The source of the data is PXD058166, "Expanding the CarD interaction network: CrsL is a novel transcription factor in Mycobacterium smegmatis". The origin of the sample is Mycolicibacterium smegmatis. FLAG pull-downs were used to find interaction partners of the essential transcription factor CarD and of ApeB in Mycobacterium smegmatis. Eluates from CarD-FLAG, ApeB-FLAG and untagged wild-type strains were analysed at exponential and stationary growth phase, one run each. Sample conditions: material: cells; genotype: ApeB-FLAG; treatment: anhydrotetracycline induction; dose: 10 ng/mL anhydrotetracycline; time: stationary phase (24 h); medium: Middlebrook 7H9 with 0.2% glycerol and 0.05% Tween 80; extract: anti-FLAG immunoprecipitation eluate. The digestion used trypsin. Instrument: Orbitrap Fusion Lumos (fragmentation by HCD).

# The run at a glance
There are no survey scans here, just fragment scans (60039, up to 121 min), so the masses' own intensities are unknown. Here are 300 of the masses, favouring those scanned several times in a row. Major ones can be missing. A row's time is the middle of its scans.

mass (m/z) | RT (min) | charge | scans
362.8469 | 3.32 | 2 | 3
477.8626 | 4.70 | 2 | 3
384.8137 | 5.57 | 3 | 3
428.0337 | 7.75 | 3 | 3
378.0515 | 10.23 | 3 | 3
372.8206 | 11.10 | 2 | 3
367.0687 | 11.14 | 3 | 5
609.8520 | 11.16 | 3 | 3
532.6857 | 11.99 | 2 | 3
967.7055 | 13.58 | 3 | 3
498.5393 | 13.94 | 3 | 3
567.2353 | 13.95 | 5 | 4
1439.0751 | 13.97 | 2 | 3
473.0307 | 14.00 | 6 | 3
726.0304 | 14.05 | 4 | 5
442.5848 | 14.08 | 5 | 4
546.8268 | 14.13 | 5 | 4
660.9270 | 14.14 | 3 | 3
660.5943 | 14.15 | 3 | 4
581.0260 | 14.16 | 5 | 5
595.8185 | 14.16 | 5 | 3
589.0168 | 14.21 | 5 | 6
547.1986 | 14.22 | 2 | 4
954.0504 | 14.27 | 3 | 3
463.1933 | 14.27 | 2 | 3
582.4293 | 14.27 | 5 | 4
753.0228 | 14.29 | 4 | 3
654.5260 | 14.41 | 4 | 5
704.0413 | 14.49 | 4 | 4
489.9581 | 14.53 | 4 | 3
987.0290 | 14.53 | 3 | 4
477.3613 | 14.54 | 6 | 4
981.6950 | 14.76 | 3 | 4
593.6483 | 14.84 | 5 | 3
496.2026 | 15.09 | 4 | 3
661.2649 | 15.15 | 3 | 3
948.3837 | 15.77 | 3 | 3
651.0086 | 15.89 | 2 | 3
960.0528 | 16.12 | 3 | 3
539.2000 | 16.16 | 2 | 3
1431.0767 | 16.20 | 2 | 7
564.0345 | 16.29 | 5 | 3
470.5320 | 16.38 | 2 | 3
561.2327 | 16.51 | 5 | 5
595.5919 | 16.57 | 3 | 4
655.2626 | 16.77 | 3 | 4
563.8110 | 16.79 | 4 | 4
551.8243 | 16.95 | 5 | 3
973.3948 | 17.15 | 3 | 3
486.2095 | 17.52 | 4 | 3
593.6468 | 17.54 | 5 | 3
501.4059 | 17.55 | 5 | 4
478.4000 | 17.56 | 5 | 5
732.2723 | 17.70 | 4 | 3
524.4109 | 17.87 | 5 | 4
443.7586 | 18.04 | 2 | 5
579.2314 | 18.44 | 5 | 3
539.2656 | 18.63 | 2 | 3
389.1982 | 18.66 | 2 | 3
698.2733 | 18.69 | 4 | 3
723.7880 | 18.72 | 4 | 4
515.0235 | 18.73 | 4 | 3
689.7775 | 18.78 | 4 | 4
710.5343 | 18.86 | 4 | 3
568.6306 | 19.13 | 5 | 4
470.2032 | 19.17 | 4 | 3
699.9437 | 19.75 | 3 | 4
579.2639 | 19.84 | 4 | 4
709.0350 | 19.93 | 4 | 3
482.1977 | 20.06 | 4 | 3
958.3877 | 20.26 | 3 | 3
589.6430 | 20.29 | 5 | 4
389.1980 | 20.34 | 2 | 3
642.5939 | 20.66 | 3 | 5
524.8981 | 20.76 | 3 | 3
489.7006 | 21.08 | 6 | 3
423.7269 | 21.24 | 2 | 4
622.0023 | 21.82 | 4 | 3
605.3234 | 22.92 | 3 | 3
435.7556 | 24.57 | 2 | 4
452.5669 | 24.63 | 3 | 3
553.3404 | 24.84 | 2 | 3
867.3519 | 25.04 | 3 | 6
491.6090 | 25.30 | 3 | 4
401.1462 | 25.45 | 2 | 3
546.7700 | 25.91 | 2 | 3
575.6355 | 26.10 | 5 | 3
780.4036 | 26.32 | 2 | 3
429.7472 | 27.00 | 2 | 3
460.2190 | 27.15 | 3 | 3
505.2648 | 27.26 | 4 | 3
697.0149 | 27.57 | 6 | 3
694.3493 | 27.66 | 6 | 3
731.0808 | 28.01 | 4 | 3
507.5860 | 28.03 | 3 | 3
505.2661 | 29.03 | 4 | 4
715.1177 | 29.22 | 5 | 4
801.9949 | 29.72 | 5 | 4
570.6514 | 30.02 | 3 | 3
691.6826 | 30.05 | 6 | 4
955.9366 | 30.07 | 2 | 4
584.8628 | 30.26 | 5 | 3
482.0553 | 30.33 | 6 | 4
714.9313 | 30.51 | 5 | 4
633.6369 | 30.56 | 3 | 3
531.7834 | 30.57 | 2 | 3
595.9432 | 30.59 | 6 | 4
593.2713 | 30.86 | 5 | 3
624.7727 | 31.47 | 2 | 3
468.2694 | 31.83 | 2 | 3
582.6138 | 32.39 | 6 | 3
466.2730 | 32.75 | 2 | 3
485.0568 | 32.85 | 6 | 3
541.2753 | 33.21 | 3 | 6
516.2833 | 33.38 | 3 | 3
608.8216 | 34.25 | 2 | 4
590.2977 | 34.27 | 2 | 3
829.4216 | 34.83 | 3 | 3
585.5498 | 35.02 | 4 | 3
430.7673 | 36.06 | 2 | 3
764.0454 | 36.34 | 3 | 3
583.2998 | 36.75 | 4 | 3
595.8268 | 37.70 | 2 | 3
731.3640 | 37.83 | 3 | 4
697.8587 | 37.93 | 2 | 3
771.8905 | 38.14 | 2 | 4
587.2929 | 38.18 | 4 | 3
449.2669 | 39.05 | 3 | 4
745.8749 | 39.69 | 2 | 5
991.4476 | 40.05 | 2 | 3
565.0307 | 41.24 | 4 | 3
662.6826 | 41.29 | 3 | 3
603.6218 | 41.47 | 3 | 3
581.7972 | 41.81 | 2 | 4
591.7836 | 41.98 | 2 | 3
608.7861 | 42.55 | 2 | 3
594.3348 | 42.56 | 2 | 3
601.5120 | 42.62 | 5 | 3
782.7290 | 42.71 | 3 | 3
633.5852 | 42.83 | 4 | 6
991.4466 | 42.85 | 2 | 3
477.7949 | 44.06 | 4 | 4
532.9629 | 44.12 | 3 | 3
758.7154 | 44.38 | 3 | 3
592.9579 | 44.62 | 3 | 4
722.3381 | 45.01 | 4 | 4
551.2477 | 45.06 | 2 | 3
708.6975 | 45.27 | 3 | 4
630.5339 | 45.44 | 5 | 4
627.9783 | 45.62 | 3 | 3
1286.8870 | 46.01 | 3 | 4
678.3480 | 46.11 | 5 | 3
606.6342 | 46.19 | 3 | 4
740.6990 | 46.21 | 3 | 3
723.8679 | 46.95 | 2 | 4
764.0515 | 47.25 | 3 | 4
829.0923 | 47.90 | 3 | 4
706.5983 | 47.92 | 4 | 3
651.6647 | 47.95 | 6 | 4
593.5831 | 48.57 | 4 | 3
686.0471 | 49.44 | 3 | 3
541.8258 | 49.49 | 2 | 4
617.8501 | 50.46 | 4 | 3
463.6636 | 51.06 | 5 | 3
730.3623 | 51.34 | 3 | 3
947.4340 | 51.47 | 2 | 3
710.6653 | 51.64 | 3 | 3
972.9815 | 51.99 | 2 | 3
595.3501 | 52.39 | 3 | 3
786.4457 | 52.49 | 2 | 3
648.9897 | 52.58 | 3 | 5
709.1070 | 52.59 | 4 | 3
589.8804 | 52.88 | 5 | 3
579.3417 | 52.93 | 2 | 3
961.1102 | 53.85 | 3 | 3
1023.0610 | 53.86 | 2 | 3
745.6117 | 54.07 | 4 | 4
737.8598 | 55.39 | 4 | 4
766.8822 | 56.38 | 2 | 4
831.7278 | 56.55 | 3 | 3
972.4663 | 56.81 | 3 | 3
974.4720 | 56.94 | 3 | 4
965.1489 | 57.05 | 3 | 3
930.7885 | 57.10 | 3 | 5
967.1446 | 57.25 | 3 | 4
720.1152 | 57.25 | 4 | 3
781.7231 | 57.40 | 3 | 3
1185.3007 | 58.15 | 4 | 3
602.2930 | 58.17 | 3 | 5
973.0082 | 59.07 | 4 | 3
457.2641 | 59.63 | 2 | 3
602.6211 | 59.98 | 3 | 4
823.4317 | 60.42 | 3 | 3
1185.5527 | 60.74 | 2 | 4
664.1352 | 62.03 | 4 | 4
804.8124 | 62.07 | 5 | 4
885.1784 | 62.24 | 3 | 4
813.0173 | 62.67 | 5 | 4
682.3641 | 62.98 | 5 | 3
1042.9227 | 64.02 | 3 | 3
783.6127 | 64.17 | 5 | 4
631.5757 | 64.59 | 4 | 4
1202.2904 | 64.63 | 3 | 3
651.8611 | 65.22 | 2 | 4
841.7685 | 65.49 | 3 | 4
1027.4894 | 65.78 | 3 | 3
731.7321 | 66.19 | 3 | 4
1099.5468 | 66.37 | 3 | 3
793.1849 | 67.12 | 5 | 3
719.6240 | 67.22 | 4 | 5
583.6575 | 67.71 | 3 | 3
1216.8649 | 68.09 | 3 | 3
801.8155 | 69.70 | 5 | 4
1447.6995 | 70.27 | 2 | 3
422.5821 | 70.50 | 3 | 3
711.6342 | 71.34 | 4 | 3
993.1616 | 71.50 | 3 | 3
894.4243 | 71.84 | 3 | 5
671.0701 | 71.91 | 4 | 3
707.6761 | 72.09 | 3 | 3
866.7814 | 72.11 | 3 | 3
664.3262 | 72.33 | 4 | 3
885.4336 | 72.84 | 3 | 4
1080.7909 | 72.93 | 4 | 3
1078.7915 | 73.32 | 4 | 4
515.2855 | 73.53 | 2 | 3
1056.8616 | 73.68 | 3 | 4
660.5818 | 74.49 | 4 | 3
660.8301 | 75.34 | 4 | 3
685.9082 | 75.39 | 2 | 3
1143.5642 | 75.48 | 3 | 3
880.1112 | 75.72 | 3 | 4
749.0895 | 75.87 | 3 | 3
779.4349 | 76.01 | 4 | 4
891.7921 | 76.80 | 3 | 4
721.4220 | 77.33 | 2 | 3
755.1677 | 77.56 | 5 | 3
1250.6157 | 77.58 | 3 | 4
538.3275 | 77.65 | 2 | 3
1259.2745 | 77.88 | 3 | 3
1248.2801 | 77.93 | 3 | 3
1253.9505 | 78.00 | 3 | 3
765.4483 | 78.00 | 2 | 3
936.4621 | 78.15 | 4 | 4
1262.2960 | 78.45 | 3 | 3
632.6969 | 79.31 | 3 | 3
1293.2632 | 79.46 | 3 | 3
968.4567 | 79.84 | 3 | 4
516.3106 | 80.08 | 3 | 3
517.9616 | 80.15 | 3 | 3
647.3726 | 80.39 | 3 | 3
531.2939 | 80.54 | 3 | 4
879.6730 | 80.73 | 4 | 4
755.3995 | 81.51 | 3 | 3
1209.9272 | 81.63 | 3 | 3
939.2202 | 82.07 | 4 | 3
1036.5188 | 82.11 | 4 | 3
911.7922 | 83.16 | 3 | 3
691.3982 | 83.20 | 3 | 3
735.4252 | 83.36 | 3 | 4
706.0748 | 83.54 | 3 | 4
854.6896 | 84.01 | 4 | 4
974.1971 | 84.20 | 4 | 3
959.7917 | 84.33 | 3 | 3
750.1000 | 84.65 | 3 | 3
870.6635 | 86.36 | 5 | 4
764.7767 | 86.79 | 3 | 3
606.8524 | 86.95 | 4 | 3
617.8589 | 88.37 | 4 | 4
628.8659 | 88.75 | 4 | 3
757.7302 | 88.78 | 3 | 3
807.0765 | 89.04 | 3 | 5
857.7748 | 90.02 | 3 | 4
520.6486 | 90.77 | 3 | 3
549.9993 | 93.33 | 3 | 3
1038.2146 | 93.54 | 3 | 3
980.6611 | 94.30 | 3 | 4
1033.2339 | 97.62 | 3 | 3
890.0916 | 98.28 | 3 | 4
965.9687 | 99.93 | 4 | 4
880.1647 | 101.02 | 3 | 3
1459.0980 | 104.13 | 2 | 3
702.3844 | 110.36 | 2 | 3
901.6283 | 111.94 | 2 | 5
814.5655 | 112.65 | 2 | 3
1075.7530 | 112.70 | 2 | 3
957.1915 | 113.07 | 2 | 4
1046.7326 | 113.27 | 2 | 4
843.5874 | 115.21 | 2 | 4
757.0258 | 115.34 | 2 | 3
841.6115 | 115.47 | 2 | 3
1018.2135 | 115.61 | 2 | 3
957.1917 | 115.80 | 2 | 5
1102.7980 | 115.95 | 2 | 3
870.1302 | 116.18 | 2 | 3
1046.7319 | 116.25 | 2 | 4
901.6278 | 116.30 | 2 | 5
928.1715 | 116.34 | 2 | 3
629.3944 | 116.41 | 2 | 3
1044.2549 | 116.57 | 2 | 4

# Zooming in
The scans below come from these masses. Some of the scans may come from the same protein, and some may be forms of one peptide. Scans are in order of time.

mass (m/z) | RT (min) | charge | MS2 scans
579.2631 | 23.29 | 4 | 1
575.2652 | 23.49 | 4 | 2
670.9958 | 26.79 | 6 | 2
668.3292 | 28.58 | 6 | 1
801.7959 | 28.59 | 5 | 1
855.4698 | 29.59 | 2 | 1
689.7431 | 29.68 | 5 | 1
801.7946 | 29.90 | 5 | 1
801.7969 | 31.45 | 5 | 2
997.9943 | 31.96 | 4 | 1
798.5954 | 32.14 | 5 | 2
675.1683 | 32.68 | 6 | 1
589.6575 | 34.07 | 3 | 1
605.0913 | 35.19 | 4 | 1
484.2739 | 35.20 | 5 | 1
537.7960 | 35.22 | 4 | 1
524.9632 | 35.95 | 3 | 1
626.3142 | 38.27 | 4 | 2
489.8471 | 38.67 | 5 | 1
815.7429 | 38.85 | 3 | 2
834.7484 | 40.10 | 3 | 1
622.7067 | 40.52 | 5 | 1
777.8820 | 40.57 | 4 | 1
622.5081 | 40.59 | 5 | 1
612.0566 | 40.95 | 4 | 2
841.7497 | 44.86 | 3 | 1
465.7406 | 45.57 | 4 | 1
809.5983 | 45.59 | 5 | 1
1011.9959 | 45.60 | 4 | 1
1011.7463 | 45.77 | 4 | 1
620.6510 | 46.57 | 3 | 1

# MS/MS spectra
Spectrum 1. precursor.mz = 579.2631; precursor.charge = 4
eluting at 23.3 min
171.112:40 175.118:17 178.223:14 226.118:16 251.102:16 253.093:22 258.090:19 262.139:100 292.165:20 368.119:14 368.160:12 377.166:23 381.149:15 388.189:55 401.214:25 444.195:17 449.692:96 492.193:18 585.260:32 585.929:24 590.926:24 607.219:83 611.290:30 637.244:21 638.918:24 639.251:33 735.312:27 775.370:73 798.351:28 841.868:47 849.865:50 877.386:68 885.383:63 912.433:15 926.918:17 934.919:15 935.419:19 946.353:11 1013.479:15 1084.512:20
Explained peaks: y1 = 175.12 | y3 = 401.21 | y6 = 775.37 | y6²⁺ = 388.19 | y7 = 912.43 | y8 = 1013.48 | y9 = 1084.51 | y10²⁺ = 611.29 | y14²⁺ = 798.35 | y15²⁺ = 841.87 | y16²⁺ = 877.39 | y16³⁺ = 585.26 | y17²⁺ = 926.92 | b2 = 171.11
Peptide matches:
- VAGSM[Oxidation]VASGDMAHATHPNYPER 95%
Source protein: Probable M18 family aminopeptidase 2 (apeB, I7FLC6)

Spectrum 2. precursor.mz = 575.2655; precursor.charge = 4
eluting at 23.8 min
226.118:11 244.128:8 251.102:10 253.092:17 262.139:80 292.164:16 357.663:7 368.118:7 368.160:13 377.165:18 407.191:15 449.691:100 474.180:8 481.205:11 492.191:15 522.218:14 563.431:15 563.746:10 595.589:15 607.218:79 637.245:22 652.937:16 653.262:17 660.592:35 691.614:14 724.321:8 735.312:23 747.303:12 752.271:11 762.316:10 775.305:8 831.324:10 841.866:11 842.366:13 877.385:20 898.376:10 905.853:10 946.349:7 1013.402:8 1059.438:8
Explained peaks: y15²⁺ = 841.87 | y16²⁺ = 877.39 | y15²⁺ 13C = 842.37
Peptide matches:
- VAGSMVASGDMAHATHPNYPER 60%
Source protein: Probable M18 family aminopeptidase 2 (apeB, I7FLC6), if the peptide is right

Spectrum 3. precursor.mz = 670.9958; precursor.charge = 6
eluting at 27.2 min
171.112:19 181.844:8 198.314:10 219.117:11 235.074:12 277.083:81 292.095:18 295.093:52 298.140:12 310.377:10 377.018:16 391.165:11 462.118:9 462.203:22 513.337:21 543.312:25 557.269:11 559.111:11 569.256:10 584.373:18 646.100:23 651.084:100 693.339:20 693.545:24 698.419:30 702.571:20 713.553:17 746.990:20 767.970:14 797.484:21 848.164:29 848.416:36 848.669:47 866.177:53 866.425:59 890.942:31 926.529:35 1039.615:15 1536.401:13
Explained peaks: y5 = 513.34 | y6 = 584.37 | y7 = 698.42 | y8 = 797.48 | y9 = 926.53 | y10 = 1039.62 | b2 = 171.11 | b5 = 462.20
Peptide matches:
- VAGSM[Oxidation]VASGDM[Oxidation]AHATHPNYPERHEPGHLIEVNAGPVLK 60%
Source protein: Probable M18 family aminopeptidase 2 (apeB, I7FLC6), if the peptide is right

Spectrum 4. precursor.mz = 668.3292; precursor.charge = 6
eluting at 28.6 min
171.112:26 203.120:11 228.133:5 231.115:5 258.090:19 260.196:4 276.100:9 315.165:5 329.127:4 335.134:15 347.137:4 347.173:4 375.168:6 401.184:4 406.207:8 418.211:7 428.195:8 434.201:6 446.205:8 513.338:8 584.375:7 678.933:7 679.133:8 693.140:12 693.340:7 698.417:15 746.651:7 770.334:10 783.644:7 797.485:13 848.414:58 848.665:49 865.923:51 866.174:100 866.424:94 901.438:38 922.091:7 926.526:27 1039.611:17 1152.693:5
Explained peaks: y2 = 260.20 | y5 = 513.34 | y6 = 584.38 | y7 = 698.42 | y8 = 797.49 | y9 = 926.53 | y10 = 1039.61 | y11 = 1152.69 | b2 = 171.11 | b3 = 228.13 | b4 = 315.17 | b5 = 446.21 | b16²⁺ = 770.33 | b5-H2O = 428.20 | a5 = 418.21 | int(GSM-H2O) = 258.09 | int(GSM) = 276.10 | int(AGSM) = 347.14 | int(PNY) = 375.17
Peptide matches:
- VAGSMVASGDM[Oxidation]AHATHPNYPERHEPGHLIEVNAGPVLK 85%
Source protein: Probable M18 family aminopeptidase 2 (apeB, I7FLC6)

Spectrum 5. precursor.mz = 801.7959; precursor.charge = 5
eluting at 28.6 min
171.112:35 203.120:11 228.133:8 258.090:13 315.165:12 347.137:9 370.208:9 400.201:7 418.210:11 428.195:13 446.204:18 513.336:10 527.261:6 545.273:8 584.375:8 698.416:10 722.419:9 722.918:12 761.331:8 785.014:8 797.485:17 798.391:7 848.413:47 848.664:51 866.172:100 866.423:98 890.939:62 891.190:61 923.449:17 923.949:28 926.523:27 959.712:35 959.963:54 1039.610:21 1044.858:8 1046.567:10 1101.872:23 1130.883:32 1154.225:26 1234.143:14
The same neutral mass as scan 4, in a different charge state and at about the same time. The peaks in common include scan 4's b4, b5, y5, y6, y7, y8, y9 and y10.
Explained peaks: y5 = 513.34 | y6 = 584.38 | y7 = 698.42 | y8 = 797.49 | y9 = 926.52 | y10 = 1039.61 | y14²⁺ = 722.42 | y19²⁺ = 1046.57 | y32³⁺ = 1154.23 | b2 = 171.11 | b3 = 228.13 | b4 = 315.17 | b5 = 446.20 | b6 = 545.27 | b5-H2O = 428.20 | b6-H2O = 527.26 | b16-H2O²⁺ = 761.33 | a5 = 418.21 | precursor-NH3⁵⁺ = 798.39 | int(AGSM) = 347.14 | y14²⁺ 13C = 722.92
Peptide matches:
- VAGSMVASGDM[Oxidation]AHATHPNYPERHEPGHLIEVNAGPVLK 90%
Source protein: Probable M18 family aminopeptidase 2 (apeB, I7FLC6)

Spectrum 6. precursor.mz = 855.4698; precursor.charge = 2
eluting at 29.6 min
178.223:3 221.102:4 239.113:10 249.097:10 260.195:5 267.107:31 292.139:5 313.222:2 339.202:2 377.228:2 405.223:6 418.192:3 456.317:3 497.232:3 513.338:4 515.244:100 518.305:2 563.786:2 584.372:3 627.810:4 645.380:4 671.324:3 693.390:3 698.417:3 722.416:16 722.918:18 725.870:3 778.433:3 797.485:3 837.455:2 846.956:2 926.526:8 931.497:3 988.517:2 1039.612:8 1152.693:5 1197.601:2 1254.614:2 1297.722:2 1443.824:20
Against scan 4, the neutral mass is about 2295.01 Da lighter. The peaks in common include scan 4's y2, y5, y6, y7, y8, y9, y10 and y11.
Explained peaks: y2 = 260.20 | y4 = 456.32 | y5 = 513.34 | y6 = 584.37 | y7 = 698.42 | y8 = 797.49 | y9 = 926.53 | y10 = 1039.61 | y11 = 1152.69 | y12²⁺ = 645.38 | y14 = 1443.82 | y14²⁺ = 722.42 | b2 = 267.11 | b6 = 671.32 | b10²⁺ = 563.79 | b11 = 1197.60 | b12 = 1254.61 | b12²⁺ = 627.81 | b14²⁺ = 725.87 | y15-NH3²⁺ = 778.43 | b2-H2O = 249.10 | a2 = 239.11 | precursor-NH3²⁺ = 846.96 | int(PGH) = 292.14 | int(PGHL) = 405.22 | int(PGHLI) = 518.31 | y14²⁺ 13C = 722.92
Peptide matches:
- HEPGHLIEVNAGPVLK 99%
Source protein: Probable M18 family aminopeptidase 2 (apeB, I7FLC6)

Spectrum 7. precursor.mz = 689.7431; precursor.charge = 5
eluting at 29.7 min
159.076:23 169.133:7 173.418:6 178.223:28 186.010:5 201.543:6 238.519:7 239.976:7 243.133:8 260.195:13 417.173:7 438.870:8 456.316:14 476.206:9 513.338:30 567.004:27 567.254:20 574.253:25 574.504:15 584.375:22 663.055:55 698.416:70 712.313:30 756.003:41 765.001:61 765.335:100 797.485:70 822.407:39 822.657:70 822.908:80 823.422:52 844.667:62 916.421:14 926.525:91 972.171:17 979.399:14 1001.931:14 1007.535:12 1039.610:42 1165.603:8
Relative to scan 6, this peptide measures about 1734.75 Da heavier. Recurring here: that scan's y2, y4, y5, y6, y7, y8, y9 and y10.
Explained peaks: y2 = 260.20 | y4 = 456.32 | y5 = 513.34 | y6 = 584.38 | y7 = 698.42 | y8 = 797.49 | y9 = 926.53 | y10 = 1039.61 | b2 = 159.08 | b10 = 979.40 | b21³⁺ = 765.00 | b25³⁺ = 916.42 | b21³⁺ 13C = 765.34
Peptide matches:
- ASGDMAHATHPNYPERHEPGHLIEVNAGPVLK 90%
Source protein: Probable M18 family aminopeptidase 2 (apeB, I7FLC6)

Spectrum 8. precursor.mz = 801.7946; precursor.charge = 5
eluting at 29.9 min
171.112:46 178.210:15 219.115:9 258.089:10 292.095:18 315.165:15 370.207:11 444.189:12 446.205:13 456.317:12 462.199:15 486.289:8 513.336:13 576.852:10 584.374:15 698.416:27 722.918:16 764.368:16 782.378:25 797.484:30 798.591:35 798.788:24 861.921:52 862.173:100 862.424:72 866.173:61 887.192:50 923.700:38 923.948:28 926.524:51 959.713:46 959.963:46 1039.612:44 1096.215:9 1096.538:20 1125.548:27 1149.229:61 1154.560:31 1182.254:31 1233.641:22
Same neutral mass as scan 4, in a different charge state. A modification may sit on another residue here, which would move the fragments between the two sites. Recurring here: scan 4's b2, b4, y5, y6, y7, y8, y9 and y10.
Explained peaks: y4 = 456.32 | y5 = 513.34 | y6 = 584.37 | y7 = 698.42 | y8 = 797.48 | y9 = 926.52 | y10 = 1039.61 | y11²⁺ = 576.85 | y22²⁺ = 1233.64 | y30³⁺ = 1096.22 | b2 = 171.11 | b4 = 315.17 | b5 = 462.20 | b5-H2O = 444.19 | int(GSM[Oxidation]) = 292.10
Peptide matches:
- VAGSM[Oxidation]VASGDMAHATHPNYPERHEPGHLIEVNAGPVLK 80%
- VAGSMVASGDM[Oxidation]AHATHPNYPERHEPGHLIEVNAGPVLK 5%
Source protein: Probable M18 family aminopeptidase 2 (apeB, I7FLC6)

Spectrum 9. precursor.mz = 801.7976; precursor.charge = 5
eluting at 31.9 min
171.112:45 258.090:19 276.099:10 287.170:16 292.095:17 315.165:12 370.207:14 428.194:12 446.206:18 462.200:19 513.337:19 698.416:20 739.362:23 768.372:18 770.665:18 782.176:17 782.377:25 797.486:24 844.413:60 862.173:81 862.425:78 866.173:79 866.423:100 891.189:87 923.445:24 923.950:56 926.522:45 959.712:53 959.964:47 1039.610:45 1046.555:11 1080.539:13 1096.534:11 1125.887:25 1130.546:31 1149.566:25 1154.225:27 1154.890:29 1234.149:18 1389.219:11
Same precursor as scan 5, but 3 min later. The peaks in common include that scan's b5, y5, y7, y8, y9, y10, y19²⁺ and y32³⁺.
Explained peaks: y5 = 513.34 | y7 = 698.42 | y8 = 797.49 | y9 = 926.52 | y10 = 1039.61 | y19²⁺ = 1046.56 | y31³⁺ = 1130.55 | y32³⁺ = 1154.23 | b2 = 171.11 | b4 = 315.17 | b5 = 446.21 | b5-H2O = 428.19 | a4 = 287.17 | int(GSM-H2O) = 258.09 | int(GSM) = 276.10
Peptide matches:
- VAGSMVASGDM[Oxidation]AHATHPNYPERHEPGHLIEVNAGPVLK 85%
- VAGSM[Oxidation]VASGDMAHATHPNYPERHEPGHLIEVNAGPVLK 5%
Source protein: Probable M18 family aminopeptidase 2 (apeB, I7FLC6)

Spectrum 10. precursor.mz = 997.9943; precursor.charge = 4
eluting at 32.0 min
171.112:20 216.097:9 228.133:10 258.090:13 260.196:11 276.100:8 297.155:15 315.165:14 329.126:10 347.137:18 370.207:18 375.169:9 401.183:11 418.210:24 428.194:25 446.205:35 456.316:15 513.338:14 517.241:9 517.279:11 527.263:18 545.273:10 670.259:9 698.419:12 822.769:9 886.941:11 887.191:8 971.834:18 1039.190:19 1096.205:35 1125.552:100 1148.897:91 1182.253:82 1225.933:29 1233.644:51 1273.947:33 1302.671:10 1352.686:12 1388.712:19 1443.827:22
Compared with scan 4, the neutral mass is about 15.98 Da lighter. Shared peaks include that scan's b2, b3, b4, b5, y2, y5 and y7.
Explained peaks: y2 = 260.20 | y4 = 456.32 | y5 = 513.34 | y7 = 698.42 | y14 = 1443.83 | y22²⁺ = 1233.64 | y22³⁺ = 822.77 | y24²⁺ = 1352.69 | y30³⁺ = 1096.21 | y32³⁺ = 1148.90 | b2 = 171.11 | b3 = 228.13 | b4 = 315.17 | b5 = 446.21 | b6 = 545.27 | b4-H2O = 297.16 | b5-H2O = 428.19 | b6-H2O = 527.26 | a5 = 418.21 | a6 = 517.28 | int(AGS) = 216.10 | int(GSM-H2O) = 258.09 | int(GSM) = 276.10 | int(AGSM) = 347.14 | int(GSMV) = 375.17
Peptide matches:
- VAGSMVASGDMAHATHPNYPERHEPGHLIEVNAGPVLK 90%
Source protein: Probable M18 family aminopeptidase 2 (apeB, I7FLC6)

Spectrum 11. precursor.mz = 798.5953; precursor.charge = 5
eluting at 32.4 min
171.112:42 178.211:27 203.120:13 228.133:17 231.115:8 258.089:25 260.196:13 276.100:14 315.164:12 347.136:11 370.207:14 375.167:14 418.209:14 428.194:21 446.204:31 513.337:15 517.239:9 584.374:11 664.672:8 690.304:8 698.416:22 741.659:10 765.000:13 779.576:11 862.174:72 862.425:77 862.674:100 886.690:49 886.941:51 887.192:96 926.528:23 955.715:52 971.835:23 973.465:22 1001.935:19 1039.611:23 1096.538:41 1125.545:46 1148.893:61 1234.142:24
The same neutral mass as scan 10, at another charge and at about the same time. The peaks in common include that scan's b2, b3, b4, b5, y2, y5, y7 and y32³⁺.
Explained peaks: y2 = 260.20 | y5 = 513.34 | y6 = 584.37 | y7 = 698.42 | y9 = 926.53 | y10 = 1039.61 | y32³⁺ = 1148.89 | b2 = 171.11 | b3 = 228.13 | b4 = 315.16 | b5 = 446.20 | b5-H2O = 428.19 | a5 = 418.21 | int(GSM-H2O) = 258.09 | int(GSM) = 276.10 | int(AGSM) = 347.14 | int(PNY) = 375.17
Peptide matches:
- VAGSMVASGDMAHATHPNYPERHEPGHLIEVNAGPVLK 90%
Source protein: Probable M18 family aminopeptidase 2 (apeB, I7FLC6)

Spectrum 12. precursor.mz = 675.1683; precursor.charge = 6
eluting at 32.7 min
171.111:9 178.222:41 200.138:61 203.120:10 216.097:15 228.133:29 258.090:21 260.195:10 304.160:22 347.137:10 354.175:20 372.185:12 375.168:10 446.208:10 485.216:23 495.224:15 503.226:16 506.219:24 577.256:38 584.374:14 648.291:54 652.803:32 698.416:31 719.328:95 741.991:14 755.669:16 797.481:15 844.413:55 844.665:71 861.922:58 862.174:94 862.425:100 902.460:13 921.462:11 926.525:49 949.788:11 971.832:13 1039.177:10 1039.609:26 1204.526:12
Explained peaks: y2 = 260.20 | y6 = 584.37 | y7 = 698.42 | y8 = 797.48 | y9 = 926.53 | y10 = 1039.61 | b2 = 228.13 | b4 = 372.19 | b5 = 503.23 | b4-H2O = 354.18 | b5-H2O = 485.22 | a2 = 200.14 | int(AGS) = 216.10 | int(AGSM) = 347.14 | int(GSMV) = 375.17
Peptide matches:
- [Carbamidomethyl]-VAGSMVASGDMAHATHPNYPERHEPGHLIEVNAGPVLK 35%
Source protein: Probable M18 family aminopeptidase 2 (apeB, I7FLC6), if the peptide is right

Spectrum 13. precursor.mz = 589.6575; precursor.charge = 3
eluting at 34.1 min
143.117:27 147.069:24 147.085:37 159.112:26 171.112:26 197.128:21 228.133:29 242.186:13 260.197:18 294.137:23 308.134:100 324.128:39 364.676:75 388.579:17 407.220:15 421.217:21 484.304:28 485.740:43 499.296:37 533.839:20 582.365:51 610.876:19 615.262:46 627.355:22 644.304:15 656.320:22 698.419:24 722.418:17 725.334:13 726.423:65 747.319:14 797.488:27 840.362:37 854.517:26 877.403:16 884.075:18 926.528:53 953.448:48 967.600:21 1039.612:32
Explained peaks: y2 = 260.20 | y7 = 698.42 | y8 = 797.49 | y9 = 926.53 | y10 = 1039.61 | y14²⁺ = 722.42 | b2 = 324.13 | b5 = 615.26 | b5²⁺ = 308.13 | b6²⁺ = 364.68 | b7²⁺ = 421.22 | b8²⁺ = 485.74 | b12²⁺ = 656.32 | y2-H2O = 242.19 | int(PV) = 197.13
Peptide matches:
- H[Carbamidomethyl]EPGHLIEVNAGPVLK 45%
- [Carbamidomethyl]-HEPGHLIEVNAGPVLK 20%
- HE[Carbamidomethyl]PGHLIEVNAGPVLK 10%
Source protein: Probable M18 family aminopeptidase 2 (apeB, I7FLC6), if the peptide is right

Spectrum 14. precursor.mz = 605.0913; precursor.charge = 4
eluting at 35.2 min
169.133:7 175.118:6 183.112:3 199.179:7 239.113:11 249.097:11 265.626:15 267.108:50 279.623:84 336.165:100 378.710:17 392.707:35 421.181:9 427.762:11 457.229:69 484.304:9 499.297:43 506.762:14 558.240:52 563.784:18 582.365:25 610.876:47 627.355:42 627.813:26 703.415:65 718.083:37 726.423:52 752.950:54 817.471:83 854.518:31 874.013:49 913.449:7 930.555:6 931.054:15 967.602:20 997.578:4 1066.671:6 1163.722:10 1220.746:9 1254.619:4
Relative to scan 6, this peptide measures about 707.41 Da heavier. The peaks in common include that scan's b2, b10²⁺, b12 and b12²⁺. Moved by the same mass: scan 6's y2 to 967.60 (y8 here), y4 to 1163.72 (y10 here), y5 to 1220.75 (y11 here).
Explained peaks: y1 = 175.12 | y4 = 499.30 | y5 = 627.36 | y6 = 726.42 | y7 = 854.52 | y7²⁺ = 427.76 | y8 = 967.60 | y8²⁺ = 484.30 | y9 = 1066.67 | y10 = 1163.72 | y10²⁺ = 582.37 | y11 = 1220.75 | y11²⁺ = 610.88 | y13²⁺ = 703.42 | y14²⁺ = 752.95 | y15²⁺ = 817.47 | y16²⁺ = 874.01 | y17²⁺ = 930.56 | b2 = 267.11 | b4 = 421.18 | b5 = 558.24 | b5²⁺ = 279.62 | b6²⁺ = 336.17 | b7²⁺ = 392.71 | b8 = 913.45 | b8²⁺ = 457.23 | b9²⁺ = 506.76 | b10²⁺ = 563.78 | b12 = 1254.62 | b12²⁺ = 627.81 | b2-H2O = 249.10 | a2 = 239.11
Peptide matches:
- HEPGHLIEVNAGPVLKVQPNLR 99%
Source protein: Probable M18 family aminopeptidase 2 (apeB, I7FLC6)

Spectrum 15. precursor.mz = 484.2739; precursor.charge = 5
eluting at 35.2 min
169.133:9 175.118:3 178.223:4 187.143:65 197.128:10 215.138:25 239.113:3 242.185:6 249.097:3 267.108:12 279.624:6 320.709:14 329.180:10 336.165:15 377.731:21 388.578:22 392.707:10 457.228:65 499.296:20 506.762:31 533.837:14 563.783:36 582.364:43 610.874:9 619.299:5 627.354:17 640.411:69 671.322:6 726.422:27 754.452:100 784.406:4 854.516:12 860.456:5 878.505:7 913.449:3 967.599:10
The same neutral mass as scan 14, in a different charge state and at about the same time. Recurring here: that scan's y1, y4, y5, y6, y7, y8, y10²⁺ and y11²⁺.
Explained peaks: y1 = 175.12 | y4 = 499.30 | y5 = 627.35 | y6 = 726.42 | y7 = 854.52 | y8 = 967.60 | y9²⁺ = 533.84 | y10²⁺ = 582.36 | y10³⁺ = 388.58 | y11²⁺ = 610.87 | b2 = 267.11 | b5²⁺ = 279.62 | b6 = 671.32 | b6²⁺ = 336.17 | b7 = 784.41 | b7²⁺ = 392.71 | b8 = 913.45 | b8²⁺ = 457.23 | b9²⁺ = 506.76 | b10²⁺ = 563.78 | b2-H2O = 249.10 | b12-NH3²⁺ = 619.30 | a2 = 239.11 | int(PV-CO) = 169.13 | int(PV) = 197.13 | int(LK) = 242.19
Peptide matches:
- HEPGHLIEVNAGPVLKVQPNLR 99%
Source protein: Probable M18 family aminopeptidase 2 (apeB, I7FLC6)

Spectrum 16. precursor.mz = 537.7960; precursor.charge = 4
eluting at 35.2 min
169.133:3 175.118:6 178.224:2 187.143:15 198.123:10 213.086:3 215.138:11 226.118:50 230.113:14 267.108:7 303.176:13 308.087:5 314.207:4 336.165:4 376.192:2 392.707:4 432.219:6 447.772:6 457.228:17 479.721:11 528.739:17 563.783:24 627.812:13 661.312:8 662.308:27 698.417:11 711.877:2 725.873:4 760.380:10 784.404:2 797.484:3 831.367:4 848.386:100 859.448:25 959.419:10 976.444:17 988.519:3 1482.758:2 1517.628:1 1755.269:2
Relative to scan 15, this peptide measures about 269.18 Da lighter. Recurring here: scan 15's b2, b6²⁺, b7, b7²⁺, b8²⁺ and b10²⁺. Shifted by that mass, divided by the ion's charge: that scan's y4 to 230.11 (y2 here), y8 to 698.42 (y6 here), y10²⁺ to 447.77 (y8²⁺ here).
Explained peaks: y2 = 230.11 | y6 = 698.42 | y7 = 797.48 | y8²⁺ = 447.77 | b2 = 267.11 | b6²⁺ = 336.17 | b7 = 784.40 | b7²⁺ = 392.71 | b8²⁺ = 457.23 | b10²⁺ = 563.78 | b10³⁺ = 376.19 | b12²⁺ = 627.81 | b14²⁺ = 725.87 | y2-NH3 = 213.09 | int(AGP) = 226.12
Peptide matches:
- HEPGHLIEVNAGPVLKVQPN 90%
Source protein: Probable M18 family aminopeptidase 2 (apeB, I7FLC6)

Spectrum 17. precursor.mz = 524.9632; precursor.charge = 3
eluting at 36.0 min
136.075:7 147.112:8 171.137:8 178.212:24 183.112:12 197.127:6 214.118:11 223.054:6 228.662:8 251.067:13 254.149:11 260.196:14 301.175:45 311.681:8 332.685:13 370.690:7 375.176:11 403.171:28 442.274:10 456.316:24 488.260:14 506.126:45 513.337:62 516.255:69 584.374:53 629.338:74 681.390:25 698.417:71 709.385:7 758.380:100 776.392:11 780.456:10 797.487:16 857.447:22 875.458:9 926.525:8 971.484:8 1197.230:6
Against scan 6, the neutral mass is about 137.06 Da lighter. The peaks in common include that scan's y2, y4, y5, y6, y7, y8 and y9.
Explained peaks: y1 = 147.11 | y2 = 260.20 | y4 = 456.32 | y4²⁺ = 228.66 | y5 = 513.34 | y6 = 584.37 | y7 = 698.42 | y8 = 797.49 | y9 = 926.53 | b7 = 776.39 | b8 = 875.46 | y7-NH3 = 681.39 | y8-NH3 = 780.46 | b4-H2O = 403.17 | b5-H2O = 516.26 | b6-H2O = 629.34 | b7-H2O = 758.38 | b8-H2O = 857.45 | b9-H2O = 971.48 | int(PV) = 197.13 | int(VN) = 214.12 | int(GPV) = 254.15
Peptide matches:
- EPGHLIEVNAGPVLK 99%
Source protein: Probable M18 family aminopeptidase 2 (apeB, I7FLC6)

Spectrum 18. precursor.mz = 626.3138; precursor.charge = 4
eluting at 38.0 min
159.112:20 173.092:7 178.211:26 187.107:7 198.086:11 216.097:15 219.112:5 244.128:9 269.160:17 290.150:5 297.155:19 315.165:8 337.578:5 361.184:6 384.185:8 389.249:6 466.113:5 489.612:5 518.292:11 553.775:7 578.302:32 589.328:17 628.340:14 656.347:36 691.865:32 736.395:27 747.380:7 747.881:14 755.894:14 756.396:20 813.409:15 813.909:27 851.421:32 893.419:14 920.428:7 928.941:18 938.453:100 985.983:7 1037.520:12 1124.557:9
Explained peaks: y8²⁺ = 578.30 | y10²⁺ = 656.35 | y11²⁺ = 691.87 | y12²⁺ = 755.89 | y13²⁺ = 813.41 | y14²⁺ = 893.42 | y15²⁺ = 928.94 | b2 = 173.09 | b3 = 244.13 | b4 = 315.17 | y12-NH3²⁺ = 747.38 | y15-NH3²⁺ = 920.43 | b4-H2O = 297.16 | b7-H2O = 628.34 | int(AAF) = 290.15 | int(AAAF) = 361.18 | y12²⁺ 13C = 756.40 | y13²⁺ 13C = 813.91
Peptide matches:
- TAAAFALAC[Carbamidomethyl]DQAGVPLQRYEH[Carbamidomethyl]R 35%
- TAAAFALAC[Carbamidomethyl]DQAGVPLQRYE[Carbamidomethyl]HR 5%
Source protein: Probable M18 family aminopeptidase 2 (apeB, I7FLC6), if the peptide is right

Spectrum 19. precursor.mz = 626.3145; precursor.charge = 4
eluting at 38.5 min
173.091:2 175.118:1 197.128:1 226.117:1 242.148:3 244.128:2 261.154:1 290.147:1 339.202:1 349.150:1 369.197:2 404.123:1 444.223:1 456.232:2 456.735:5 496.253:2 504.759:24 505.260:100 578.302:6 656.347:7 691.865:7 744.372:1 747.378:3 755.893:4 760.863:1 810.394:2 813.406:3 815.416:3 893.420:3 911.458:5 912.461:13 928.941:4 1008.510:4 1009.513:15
Explained peaks: y1 = 175.12 | y2 = 369.20 | y8²⁺ = 578.30 | y10²⁺ = 656.35 | y11²⁺ = 691.87 | y12²⁺ = 755.89 | y13²⁺ = 813.41 | y14²⁺ = 893.42 | y15²⁺ = 928.94 | b2 = 173.09 | b3 = 244.13 | y12-NH3²⁺ = 747.38 | b3-H2O = 226.12 | b5-H2O = 444.22 | b18-H2O²⁺ = 912.46 | int(AAF) = 290.15 | int(PLQ) = 339.20 | int(C[Carbamidomethyl]DQ) = 404.12
Peptide matches:
- TAAAFALAC[Carbamidomethyl]DQAGVPLQRYEH[Carbamidomethyl]R 75%
Source protein: Probable M18 family aminopeptidase 2 (apeB, I7FLC6), if the peptide is right

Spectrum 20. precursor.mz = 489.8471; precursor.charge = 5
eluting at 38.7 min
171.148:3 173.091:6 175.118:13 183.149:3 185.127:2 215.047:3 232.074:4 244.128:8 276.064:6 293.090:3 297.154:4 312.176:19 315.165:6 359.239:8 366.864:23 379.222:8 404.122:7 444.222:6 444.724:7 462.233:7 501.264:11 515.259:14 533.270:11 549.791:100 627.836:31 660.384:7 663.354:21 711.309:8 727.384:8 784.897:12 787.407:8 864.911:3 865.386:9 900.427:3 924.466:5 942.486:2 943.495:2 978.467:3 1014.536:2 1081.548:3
Explained peaks: y1 = 175.12 | y2 = 312.18 | y6²⁺ = 444.72 | y7²⁺ = 501.26 | y8²⁺ = 549.79 | y8³⁺ = 366.86 | y10²⁺ = 627.84 | y11²⁺ = 663.35 | y12²⁺ = 727.38 | y13²⁺ = 784.90 | y14²⁺ = 864.91 | y15²⁺ = 900.43 | b2 = 173.09 | b3 = 244.13 | b4 = 315.17 | b5 = 462.23 | b6 = 533.27 | y8-NH3 = 1081.55 | b4-H2O = 297.15 | b5-H2O = 444.22 | b6-H2O = 515.26 | int(AC[Carbamidomethyl]) = 232.07 | int(C[Carbamidomethyl]D) = 276.06 | int(C[Carbamidomethyl]DQ) = 404.12 | int(PLQRYE) = 787.41
Peptide matches:
- TAAAFALAC[Carbamidomethyl]DQAGVPLQRYEHR 99%
Source protein: Probable M18 family aminopeptidase 2 (apeB, I7FLC6)
Looks chimeric with: LAEHEMPGLMALR/3 at m/z 489.92, with b2 = 185.13 | y3 = 359.24 | y6 = 660.38 | b6 = 711.31 | b8 = 865.39 | b9 = 978.47

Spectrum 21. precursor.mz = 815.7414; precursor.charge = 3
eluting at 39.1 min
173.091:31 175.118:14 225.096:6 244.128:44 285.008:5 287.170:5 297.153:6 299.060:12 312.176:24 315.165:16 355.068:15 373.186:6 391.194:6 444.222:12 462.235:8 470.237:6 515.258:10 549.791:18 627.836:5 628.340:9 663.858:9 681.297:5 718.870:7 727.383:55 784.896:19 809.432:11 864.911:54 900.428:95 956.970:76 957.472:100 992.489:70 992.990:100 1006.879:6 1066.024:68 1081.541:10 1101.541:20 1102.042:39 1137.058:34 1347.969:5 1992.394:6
Same neutral mass as scan 20, in a different charge state and at about the same time. Shared peaks include that scan's y1, y2, y8²⁺, y10²⁺, y12²⁺, y13²⁺, y14²⁺ and y15²⁺.
Explained peaks: y1 = 175.12 | y2 = 312.18 | y8²⁺ = 549.79 | y10²⁺ = 627.84 | y12²⁺ = 727.38 | y13²⁺ = 784.90 | y14²⁺ = 864.91 | y15²⁺ = 900.43 | y16²⁺ = 956.97 | y17²⁺ = 992.49 | y18²⁺ = 1066.02 | y19²⁺ = 1101.54 | y20²⁺ = 1137.06 | b2 = 173.09 | b3 = 244.13 | b4 = 315.17 | b5 = 462.24 | y8-NH3 = 1081.54 | y12-NH3²⁺ = 718.87 | b4-H2O = 297.15 | b5-H2O = 444.22 | b6-H2O = 515.26 | b7-H2O = 628.34 | a4 = 287.17 | y16²⁺ 13C = 957.47 | y17²⁺ 13C = 992.99 | y19²⁺ 13C = 1102.04
Peptide matches:
- TAAAFALAC[Carbamidomethyl]DQAGVPLQRYEHR 99%
Source protein: Probable M18 family aminopeptidase 2 (apeB, I7FLC6)

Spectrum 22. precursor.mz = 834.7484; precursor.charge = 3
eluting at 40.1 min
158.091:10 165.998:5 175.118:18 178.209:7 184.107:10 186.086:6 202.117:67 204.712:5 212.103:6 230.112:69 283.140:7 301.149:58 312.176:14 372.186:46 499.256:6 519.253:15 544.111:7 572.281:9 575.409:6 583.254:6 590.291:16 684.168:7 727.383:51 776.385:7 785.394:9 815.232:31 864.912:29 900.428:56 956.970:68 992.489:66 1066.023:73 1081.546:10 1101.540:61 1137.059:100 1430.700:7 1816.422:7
Explained peaks: y1 = 175.12 | y2 = 312.18 | y12²⁺ = 727.38 | y14²⁺ = 864.91 | y15²⁺ = 900.43 | y16²⁺ = 956.97 | y17²⁺ = 992.49 | y18²⁺ = 1066.02 | y19²⁺ = 1101.54 | y20²⁺ = 1137.06 | b2 = 230.11 | b3 = 301.15 | b4 = 372.19 | b5 = 519.25 | b6 = 590.29 | y1-NH3 = 158.09 | y8-NH3 = 1081.55 | y13-NH3²⁺ = 776.39 | b2-H2O = 212.10 | b3-H2O = 283.14 | b6-H2O = 572.28 | a2 = 202.12
Peptide matches:
- [Carbamidomethyl]-TAAAFALAC[Carbamidomethyl]DQAGVPLQRYEHR 40%
Source protein: Probable M18 family aminopeptidase 2 (apeB, I7FLC6), if the peptide is right

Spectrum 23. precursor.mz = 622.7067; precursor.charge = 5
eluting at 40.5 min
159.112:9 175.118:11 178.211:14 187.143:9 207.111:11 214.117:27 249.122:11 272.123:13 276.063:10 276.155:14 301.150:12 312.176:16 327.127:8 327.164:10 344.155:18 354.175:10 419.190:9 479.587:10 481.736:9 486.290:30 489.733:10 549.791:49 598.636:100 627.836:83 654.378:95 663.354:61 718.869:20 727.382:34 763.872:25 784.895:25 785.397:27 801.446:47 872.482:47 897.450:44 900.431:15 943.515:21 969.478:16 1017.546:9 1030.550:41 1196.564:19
Explained peaks: y1 = 175.12 | y2 = 312.18 | y8²⁺ = 549.79 | y10²⁺ = 627.84 | y11²⁺ = 663.35 | y12²⁺ = 727.38 | y13²⁺ = 784.90 | y15²⁺ = 900.43 | b10²⁺ = 489.73 | b12 = 1196.56 | y12-NH3²⁺ = 718.87 | a2 = 207.11 | int(AAA) = 214.12 | y13²⁺ 13C = 785.40
Peptide matches:
- YATDGRTAAAFALAC[Carbamidomethyl]DQAGVPLQRYEHR picked at isotope +1 90%
Source protein: Probable M18 family aminopeptidase 2 (apeB, I7FLC6)

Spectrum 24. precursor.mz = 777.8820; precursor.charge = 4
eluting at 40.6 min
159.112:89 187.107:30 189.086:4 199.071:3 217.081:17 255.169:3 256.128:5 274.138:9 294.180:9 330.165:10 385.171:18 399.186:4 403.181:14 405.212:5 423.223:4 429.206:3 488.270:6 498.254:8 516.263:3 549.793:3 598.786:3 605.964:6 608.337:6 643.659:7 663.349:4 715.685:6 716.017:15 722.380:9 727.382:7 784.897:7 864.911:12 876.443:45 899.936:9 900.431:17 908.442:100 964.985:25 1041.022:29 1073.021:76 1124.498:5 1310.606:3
Against scan 21, this peptide measures about 663.30 Da heavier. The peaks in common include scan 21's y8²⁺, y12²⁺, y13²⁺, y14²⁺ and y15²⁺.
Explained peaks: y8²⁺ = 549.79 | y11²⁺ = 663.35 | y12²⁺ = 727.38 | y13²⁺ = 784.90 | y14²⁺ = 864.91 | y15²⁺ = 900.43 | b12²⁺ = 598.79
Peptide matches:
- YATDGRTAAAFALAC[Carbamidomethyl]DQAGVPLQRYEHR 90%
Source protein: Probable M18 family aminopeptidase 2 (apeB, I7FLC6)

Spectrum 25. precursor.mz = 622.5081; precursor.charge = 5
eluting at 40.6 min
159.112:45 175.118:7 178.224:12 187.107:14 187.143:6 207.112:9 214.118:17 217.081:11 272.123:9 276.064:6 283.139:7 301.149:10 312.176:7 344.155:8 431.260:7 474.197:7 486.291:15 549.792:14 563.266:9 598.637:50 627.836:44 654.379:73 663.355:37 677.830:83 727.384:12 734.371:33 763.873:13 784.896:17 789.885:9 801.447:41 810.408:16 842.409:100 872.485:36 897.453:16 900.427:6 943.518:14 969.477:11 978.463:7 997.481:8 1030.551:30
The same neutral mass as scan 24, at another charge and at about the same time. The peaks in common include scan 24's y8²⁺, y11²⁺, y12²⁺, y13²⁺ and y15²⁺.
Explained peaks: y1 = 175.12 | y2 = 312.18 | y8²⁺ = 549.79 | y10²⁺ = 627.84 | y11²⁺ = 663.36 | y12²⁺ = 727.38 | y13²⁺ = 784.90 | y15²⁺ = 900.43 | b10 = 978.46 | b11²⁺ = 563.27 | a2 = 207.11
Peptide matches:
- YATDGRTAAAFALAC[Carbamidomethyl]DQAGVPLQRYEHR 90%
Source protein: Probable M18 family aminopeptidase 2 (apeB, I7FLC6)

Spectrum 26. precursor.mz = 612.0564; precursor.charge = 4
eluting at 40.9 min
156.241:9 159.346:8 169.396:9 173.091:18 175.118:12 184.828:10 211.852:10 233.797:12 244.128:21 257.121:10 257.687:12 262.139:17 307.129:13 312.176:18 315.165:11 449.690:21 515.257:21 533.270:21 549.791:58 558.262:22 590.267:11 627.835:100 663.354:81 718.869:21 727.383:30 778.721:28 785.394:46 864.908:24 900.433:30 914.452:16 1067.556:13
Same neutral mass as scan 20, in a different charge state, but 2 min later. The peaks in common include scan 20's y1, y2, y8²⁺, y10²⁺, y11²⁺, y12²⁺, y14²⁺ and y15²⁺.
Explained peaks: y1 = 175.12 | y2 = 312.18 | y8²⁺ = 549.79 | y10²⁺ = 627.84 | y11²⁺ = 663.35 | y12²⁺ = 727.38 | y14²⁺ = 864.91 | y15²⁺ = 900.43 | b2 = 173.09 | b3 = 244.13 | b4 = 315.17 | b6 = 533.27 | y12-NH3²⁺ = 718.87 | b6-H2O = 515.26 | int(QAG) = 257.12
Peptide matches:
- TAAAFALAC[Carbamidomethyl]DQAGVPLQRYEHR 99%
Source protein: Probable M18 family aminopeptidase 2 (apeB, I7FLC6)

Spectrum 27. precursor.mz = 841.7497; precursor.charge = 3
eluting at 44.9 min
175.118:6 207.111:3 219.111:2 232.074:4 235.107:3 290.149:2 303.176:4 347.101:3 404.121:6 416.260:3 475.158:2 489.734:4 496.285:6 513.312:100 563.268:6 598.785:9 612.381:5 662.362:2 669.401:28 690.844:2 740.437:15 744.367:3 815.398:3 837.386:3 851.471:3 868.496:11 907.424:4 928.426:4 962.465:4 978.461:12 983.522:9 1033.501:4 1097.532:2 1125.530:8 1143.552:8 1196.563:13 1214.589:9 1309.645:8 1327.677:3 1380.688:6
Relative to scan 25, this peptide measures about 585.28 Da lighter. The peaks in common include scan 25's b10, b11²⁺ and y1.
Explained peaks: y1 = 175.12 | y2 = 303.18 | y3 = 416.26 | y4 = 513.31 | y5 = 612.38 | y6 = 669.40 | y7 = 740.44 | y8 = 868.50 | y9 = 983.52 | y10 = 1143.55 | y11 = 1214.59 | y12 = 1327.68 | b2 = 235.11 | b9 = 907.42 | b10 = 978.46 | b10²⁺ = 489.73 | b11 = 1125.53 | b11²⁺ = 563.27 | b12 = 1196.56 | b12²⁺ = 598.79 | b13 = 1309.65 | b14 = 1380.69 | b14²⁺ = 690.84 | y4-NH3 = 496.29 | y8-NH3 = 851.47 | a2 = 207.11 | a11 = 1097.53 | int(AF) = 219.11 | int(AC[Carbamidomethyl]) = 232.07 | int(AAF) = 290.15 | int(AC[Carbamidomethyl]D) = 347.10 | int(C[Carbamidomethyl]DQ) = 404.12 | int(AC[Carbamidomethyl]DQ) = 475.16
Peptide matches:
- YATDGRTAAAFALAC[Carbamidomethyl]DQAGVPLQR 99%
Source protein: Probable M18 family aminopeptidase 2 (apeB, I7FLC6)

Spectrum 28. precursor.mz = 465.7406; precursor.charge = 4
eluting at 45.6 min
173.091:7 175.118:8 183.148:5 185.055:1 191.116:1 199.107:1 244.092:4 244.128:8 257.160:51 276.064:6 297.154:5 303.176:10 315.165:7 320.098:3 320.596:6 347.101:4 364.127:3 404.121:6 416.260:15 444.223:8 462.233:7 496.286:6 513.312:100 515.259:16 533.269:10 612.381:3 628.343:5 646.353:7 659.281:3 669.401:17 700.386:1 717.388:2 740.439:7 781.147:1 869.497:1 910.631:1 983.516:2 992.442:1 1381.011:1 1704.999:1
Relative to scan 26, this peptide measures about 585.26 Da lighter. Shared peaks include scan 26's b2, b3, b4, b6 and y1. Moved by the same mass, divided by the ion's charge: that scan's y8²⁺ to 257.16 (y4²⁺ here).
Explained peaks: y1 = 175.12 | y2 = 303.18 | y3 = 416.26 | y4 = 513.31 | y4²⁺ = 257.16 | y5 = 612.38 | y6 = 669.40 | y7 = 740.44 | y9 = 983.52 | b2 = 173.09 | b3 = 244.13 | b4 = 315.17 | b5 = 462.23 | b6 = 533.27 | b7 = 646.35 | b8 = 717.39 | b10 = 992.44 | y4-NH3 = 496.29 | b4-H2O = 297.15 | b5-H2O = 444.22 | b6-H2O = 515.26 | b7-H2O = 628.34 | int(DQ) = 244.09 | int(C[Carbamidomethyl]D) = 276.06 | int(AC[Carbamidomethyl]D) = 347.10 | int(C[Carbamidomethyl]DQ) = 404.12
Peptide matches:
- TAAAFALAC[Carbamidomethyl]DQAGVPLQR 99%
Source protein: Probable M18 family aminopeptidase 2 (apeB, I7FLC6)

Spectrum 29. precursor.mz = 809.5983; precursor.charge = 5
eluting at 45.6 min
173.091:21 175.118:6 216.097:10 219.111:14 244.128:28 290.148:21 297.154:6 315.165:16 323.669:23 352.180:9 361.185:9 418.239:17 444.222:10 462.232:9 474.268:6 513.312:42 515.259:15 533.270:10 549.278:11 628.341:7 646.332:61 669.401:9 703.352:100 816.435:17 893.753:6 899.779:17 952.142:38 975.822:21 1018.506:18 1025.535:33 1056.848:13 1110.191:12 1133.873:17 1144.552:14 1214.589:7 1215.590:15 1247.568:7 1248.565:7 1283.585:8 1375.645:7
Against scan 21, the neutral mass is about 1598.75 Da heavier. The peaks in common include scan 21's b2, b3, b4, b5 and y1.
Explained peaks: y1 = 175.12 | y4 = 418.24 | y5 = 549.28 | y6 = 646.33 | y6²⁺ = 323.67 | y7 = 703.35 | y7²⁺ = 352.18 | y8 = 816.44 | y24³⁺ = 899.78 | b2 = 173.09 | b3 = 244.13 | b4 = 315.17 | b5 = 462.23 | b6 = 533.27 | b13 = 1248.57 | b4-H2O = 297.15 | b5-H2O = 444.22 | b6-H2O = 515.26 | b7-H2O = 628.34 | int(AF) = 219.11 | int(AAF) = 290.15 | int(AAAF) = 361.19
Peptide matches:
- TAAAFALAC[Carbamidomethyl]DQAGVPLQRYEHRADLPC[Carbamidomethyl]GSTIGPMTAAR 90%
Source protein: Probable M18 family aminopeptidase 2 (apeB, I7FLC6)

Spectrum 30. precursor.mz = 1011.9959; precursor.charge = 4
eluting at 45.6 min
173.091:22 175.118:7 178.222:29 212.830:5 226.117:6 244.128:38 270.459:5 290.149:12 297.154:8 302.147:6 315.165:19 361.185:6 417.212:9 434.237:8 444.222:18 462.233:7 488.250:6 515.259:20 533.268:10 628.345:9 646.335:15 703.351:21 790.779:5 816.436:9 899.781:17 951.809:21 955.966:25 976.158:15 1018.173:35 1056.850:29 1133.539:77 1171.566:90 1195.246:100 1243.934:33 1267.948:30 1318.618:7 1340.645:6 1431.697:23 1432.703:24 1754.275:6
Explained peaks: y1 = 175.12 | y6 = 646.34 | y7 = 703.35 | y8 = 816.44 | y13 = 1318.62 | y14 = 1431.70 | y18²⁺ = 955.97 | y24³⁺ = 899.78 | y26³⁺ = 951.81 | y28³⁺ = 1018.17 | y34³⁺ = 1243.93 | b2 = 173.09 | b3 = 244.13 | b4 = 315.17 | b5 = 462.23 | b6 = 533.27 | b32³⁺ = 1133.54 | y24-NH3²⁺ = 1340.65 | b3-H2O = 226.12 | b4-H2O = 297.15 | b5-H2O = 444.22 | b6-H2O = 515.26 | b7-H2O = 628.35 | a5 = 434.24 | int(AAF) = 290.15 | int(AAAF) = 361.19 | y14 13C = 1432.70
Peptide matches:
- TAAAFALAC[Carbamidomethyl]DQAGVPLQRYEHRADLPC[Carbamidomethyl]GSTIGPMTAAR picked at isotope +1 85%
Source protein: Probable M18 family aminopeptidase 2 (apeB, I7FLC6)

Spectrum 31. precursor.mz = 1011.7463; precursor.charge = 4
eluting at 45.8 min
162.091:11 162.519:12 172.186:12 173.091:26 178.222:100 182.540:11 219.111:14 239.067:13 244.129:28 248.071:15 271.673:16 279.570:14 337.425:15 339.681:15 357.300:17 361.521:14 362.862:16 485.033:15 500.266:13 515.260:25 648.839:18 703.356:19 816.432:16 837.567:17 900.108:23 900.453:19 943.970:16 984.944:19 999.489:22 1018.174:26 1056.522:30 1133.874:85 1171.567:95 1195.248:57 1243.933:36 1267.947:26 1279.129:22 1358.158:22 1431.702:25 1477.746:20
Same neutral mass as scan 29, at another charge and at about the same time. The peaks in common include scan 29's b2, b3, y7 and y8.
Explained peaks: y7 = 703.36 | y8 = 816.43 | y14 = 1431.70 | y28³⁺ = 1018.17 | y29³⁺ = 1056.52 | y34³⁺ = 1243.93 | b2 = 173.09 | b3 = 244.13 | y9-NH3 = 900.45 | y21-NH3²⁺ = 1171.57 | b6-H2O = 515.26
Peptide matches:
- TAAAFALAC[Carbamidomethyl]DQAGVPLQRYEHRADLPC[Carbamidomethyl]GSTIGPMTAAR 60%
Source protein: Probable M18 family aminopeptidase 2 (apeB, I7FLC6), if the peptide is right

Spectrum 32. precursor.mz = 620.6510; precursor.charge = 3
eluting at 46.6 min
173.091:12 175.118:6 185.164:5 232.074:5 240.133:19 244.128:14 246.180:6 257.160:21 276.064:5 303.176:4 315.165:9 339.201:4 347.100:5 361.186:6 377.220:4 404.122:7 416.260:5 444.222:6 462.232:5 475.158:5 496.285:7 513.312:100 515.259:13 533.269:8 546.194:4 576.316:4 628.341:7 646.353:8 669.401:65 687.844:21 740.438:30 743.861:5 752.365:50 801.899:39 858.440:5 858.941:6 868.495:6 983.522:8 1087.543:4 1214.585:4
Same neutral mass as scan 28, at another charge. The peaks in common include that scan's y1, y2, y3, y4, y4²⁺, y6, y7 and y9.
Explained peaks: y1 = 175.12 | y2 = 303.18 | y3 = 416.26 | y4 = 513.31 | y4²⁺ = 257.16 | y6 = 669.40 | y7 = 740.44 | y8 = 868.50 | y9 = 983.52 | y11 = 1214.59 | b2 = 173.09 | b3 = 244.13 | b4 = 315.17 | b5 = 462.23 | b6 = 533.27 | b7 = 646.35 | y4-NH3 = 496.29 | b5-H2O = 444.22 | b6-H2O = 515.26 | b7-H2O = 628.34 | int(AC[Carbamidomethyl]) = 232.07 | int(C[Carbamidomethyl]D) = 276.06 | int(PLQ) = 339.20 | int(AC[Carbamidomethyl]D) = 347.10 | int(AAAF) = 361.19 | int(C[Carbamidomethyl]DQ) = 404.12 | int(AC[Carbamidomethyl]DQ) = 475.16
Peptide matches:
- TAAAFALAC[Carbamidomethyl]DQAGVPLQR 99%
Source protein: Probable M18 family aminopeptidase 2 (apeB, I7FLC6)

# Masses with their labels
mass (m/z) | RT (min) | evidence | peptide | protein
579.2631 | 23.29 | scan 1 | VAGSM[Oxidation]VASGDMAHATHPNYPER | apeB
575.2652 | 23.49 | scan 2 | VAGSMVASGDMAHATHPNYPER (uncertain) | apeB, if the peptide is right
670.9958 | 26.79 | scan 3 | VAGSM[Oxidation]VASGDM[Oxidation]AHATHPNYPERHEPGHLIEVNAGPVLK (uncertain) | apeB, if the peptide is right
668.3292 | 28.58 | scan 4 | VAGSMVASGDM[Oxidation]AHATHPNYPERHEPGHLIEVNAGPVLK | apeB
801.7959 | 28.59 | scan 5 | VAGSMVASGDM[Oxidation]AHATHPNYPERHEPGHLIEVNAGPVLK | apeB
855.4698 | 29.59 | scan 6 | HEPGHLIEVNAGPVLK | apeB
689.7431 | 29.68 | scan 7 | ASGDMAHATHPNYPERHEPGHLIEVNAGPVLK | apeB
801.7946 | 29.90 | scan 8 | VAGSM[Oxidation]VASGDMAHATHPNYPERHEPGHLIEVNAGPVLK (site uncertain) | apeB
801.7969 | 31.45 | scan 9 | VAGSMVASGDM[Oxidation]AHATHPNYPERHEPGHLIEVNAGPVLK (site uncertain) | apeB
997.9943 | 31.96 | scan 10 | VAGSMVASGDMAHATHPNYPERHEPGHLIEVNAGPVLK | apeB
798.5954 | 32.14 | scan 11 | VAGSMVASGDMAHATHPNYPERHEPGHLIEVNAGPVLK | apeB
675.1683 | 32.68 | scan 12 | [Carbamidomethyl]-VAGSMVASGDMAHATHPNYPERHEPGHLIEVNAGPVLK (only a guess) | apeB, if the peptide is right
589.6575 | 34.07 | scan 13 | H[Carbamidomethyl]EPGHLIEVNAGPVLK (only a guess) | apeB, if the peptide is right
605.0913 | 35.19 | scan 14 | HEPGHLIEVNAGPVLKVQPNLR | apeB
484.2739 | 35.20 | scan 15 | HEPGHLIEVNAGPVLKVQPNLR | apeB
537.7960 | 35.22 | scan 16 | HEPGHLIEVNAGPVLKVQPN | apeB
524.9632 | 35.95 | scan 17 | EPGHLIEVNAGPVLK | apeB
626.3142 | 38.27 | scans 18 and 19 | TAAAFALAC[Carbamidomethyl]DQAGVPLQRYEH[Carbamidomethyl]R (uncertain) | apeB, if the peptide is right
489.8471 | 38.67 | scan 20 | TAAAFALAC[Carbamidomethyl]DQAGVPLQRYEHR | apeB
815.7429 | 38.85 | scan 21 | TAAAFALAC[Carbamidomethyl]DQAGVPLQRYEHR | apeB
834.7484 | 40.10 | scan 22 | [Carbamidomethyl]-TAAAFALAC[Carbamidomethyl]DQAGVPLQRYEHR (only a guess) | apeB, if the peptide is right
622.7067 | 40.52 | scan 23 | YATDGRTAAAFALAC[Carbamidomethyl]DQAGVPLQRYEHR picked at isotope +1 | apeB
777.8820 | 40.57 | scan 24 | YATDGRTAAAFALAC[Carbamidomethyl]DQAGVPLQRYEHR | apeB
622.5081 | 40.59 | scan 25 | YATDGRTAAAFALAC[Carbamidomethyl]DQAGVPLQRYEHR | apeB
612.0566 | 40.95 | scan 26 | TAAAFALAC[Carbamidomethyl]DQAGVPLQRYEHR | apeB
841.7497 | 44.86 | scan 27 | YATDGRTAAAFALAC[Carbamidomethyl]DQAGVPLQR | apeB
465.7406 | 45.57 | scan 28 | TAAAFALAC[Carbamidomethyl]DQAGVPLQR | apeB
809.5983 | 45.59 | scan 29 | TAAAFALAC[Carbamidomethyl]DQAGVPLQRYEHRADLPC[Carbamidomethyl]GSTIGPMTAAR | apeB
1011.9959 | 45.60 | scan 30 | TAAAFALAC[Carbamidomethyl]DQAGVPLQRYEHRADLPC[Carbamidomethyl]GSTIGPMTAAR picked at isotope +1 | apeB
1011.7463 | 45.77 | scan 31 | TAAAFALAC[Carbamidomethyl]DQAGVPLQRYEHRADLPC[Carbamidomethyl]GSTIGPMTAAR (uncertain) | apeB, if the peptide is right
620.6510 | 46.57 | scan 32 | TAAAFALAC[Carbamidomethyl]DQAGVPLQR | apeB

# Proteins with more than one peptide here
- Scans 1, 4, 5, 6, 7, 8, 9, 10, 11, 14, 15, 16, 17, 20, 21, 23, 24, 25, 26, 27, 28, 29, 30 and 32: 12 peptides of Probable M18 family aminopeptidase 2 (apeB, I7FLC6). These scans cover residues 293-380 of its 421 residues. Scans 2, 3, 12, 13, 18, 19, 22 and 31 may belong here too.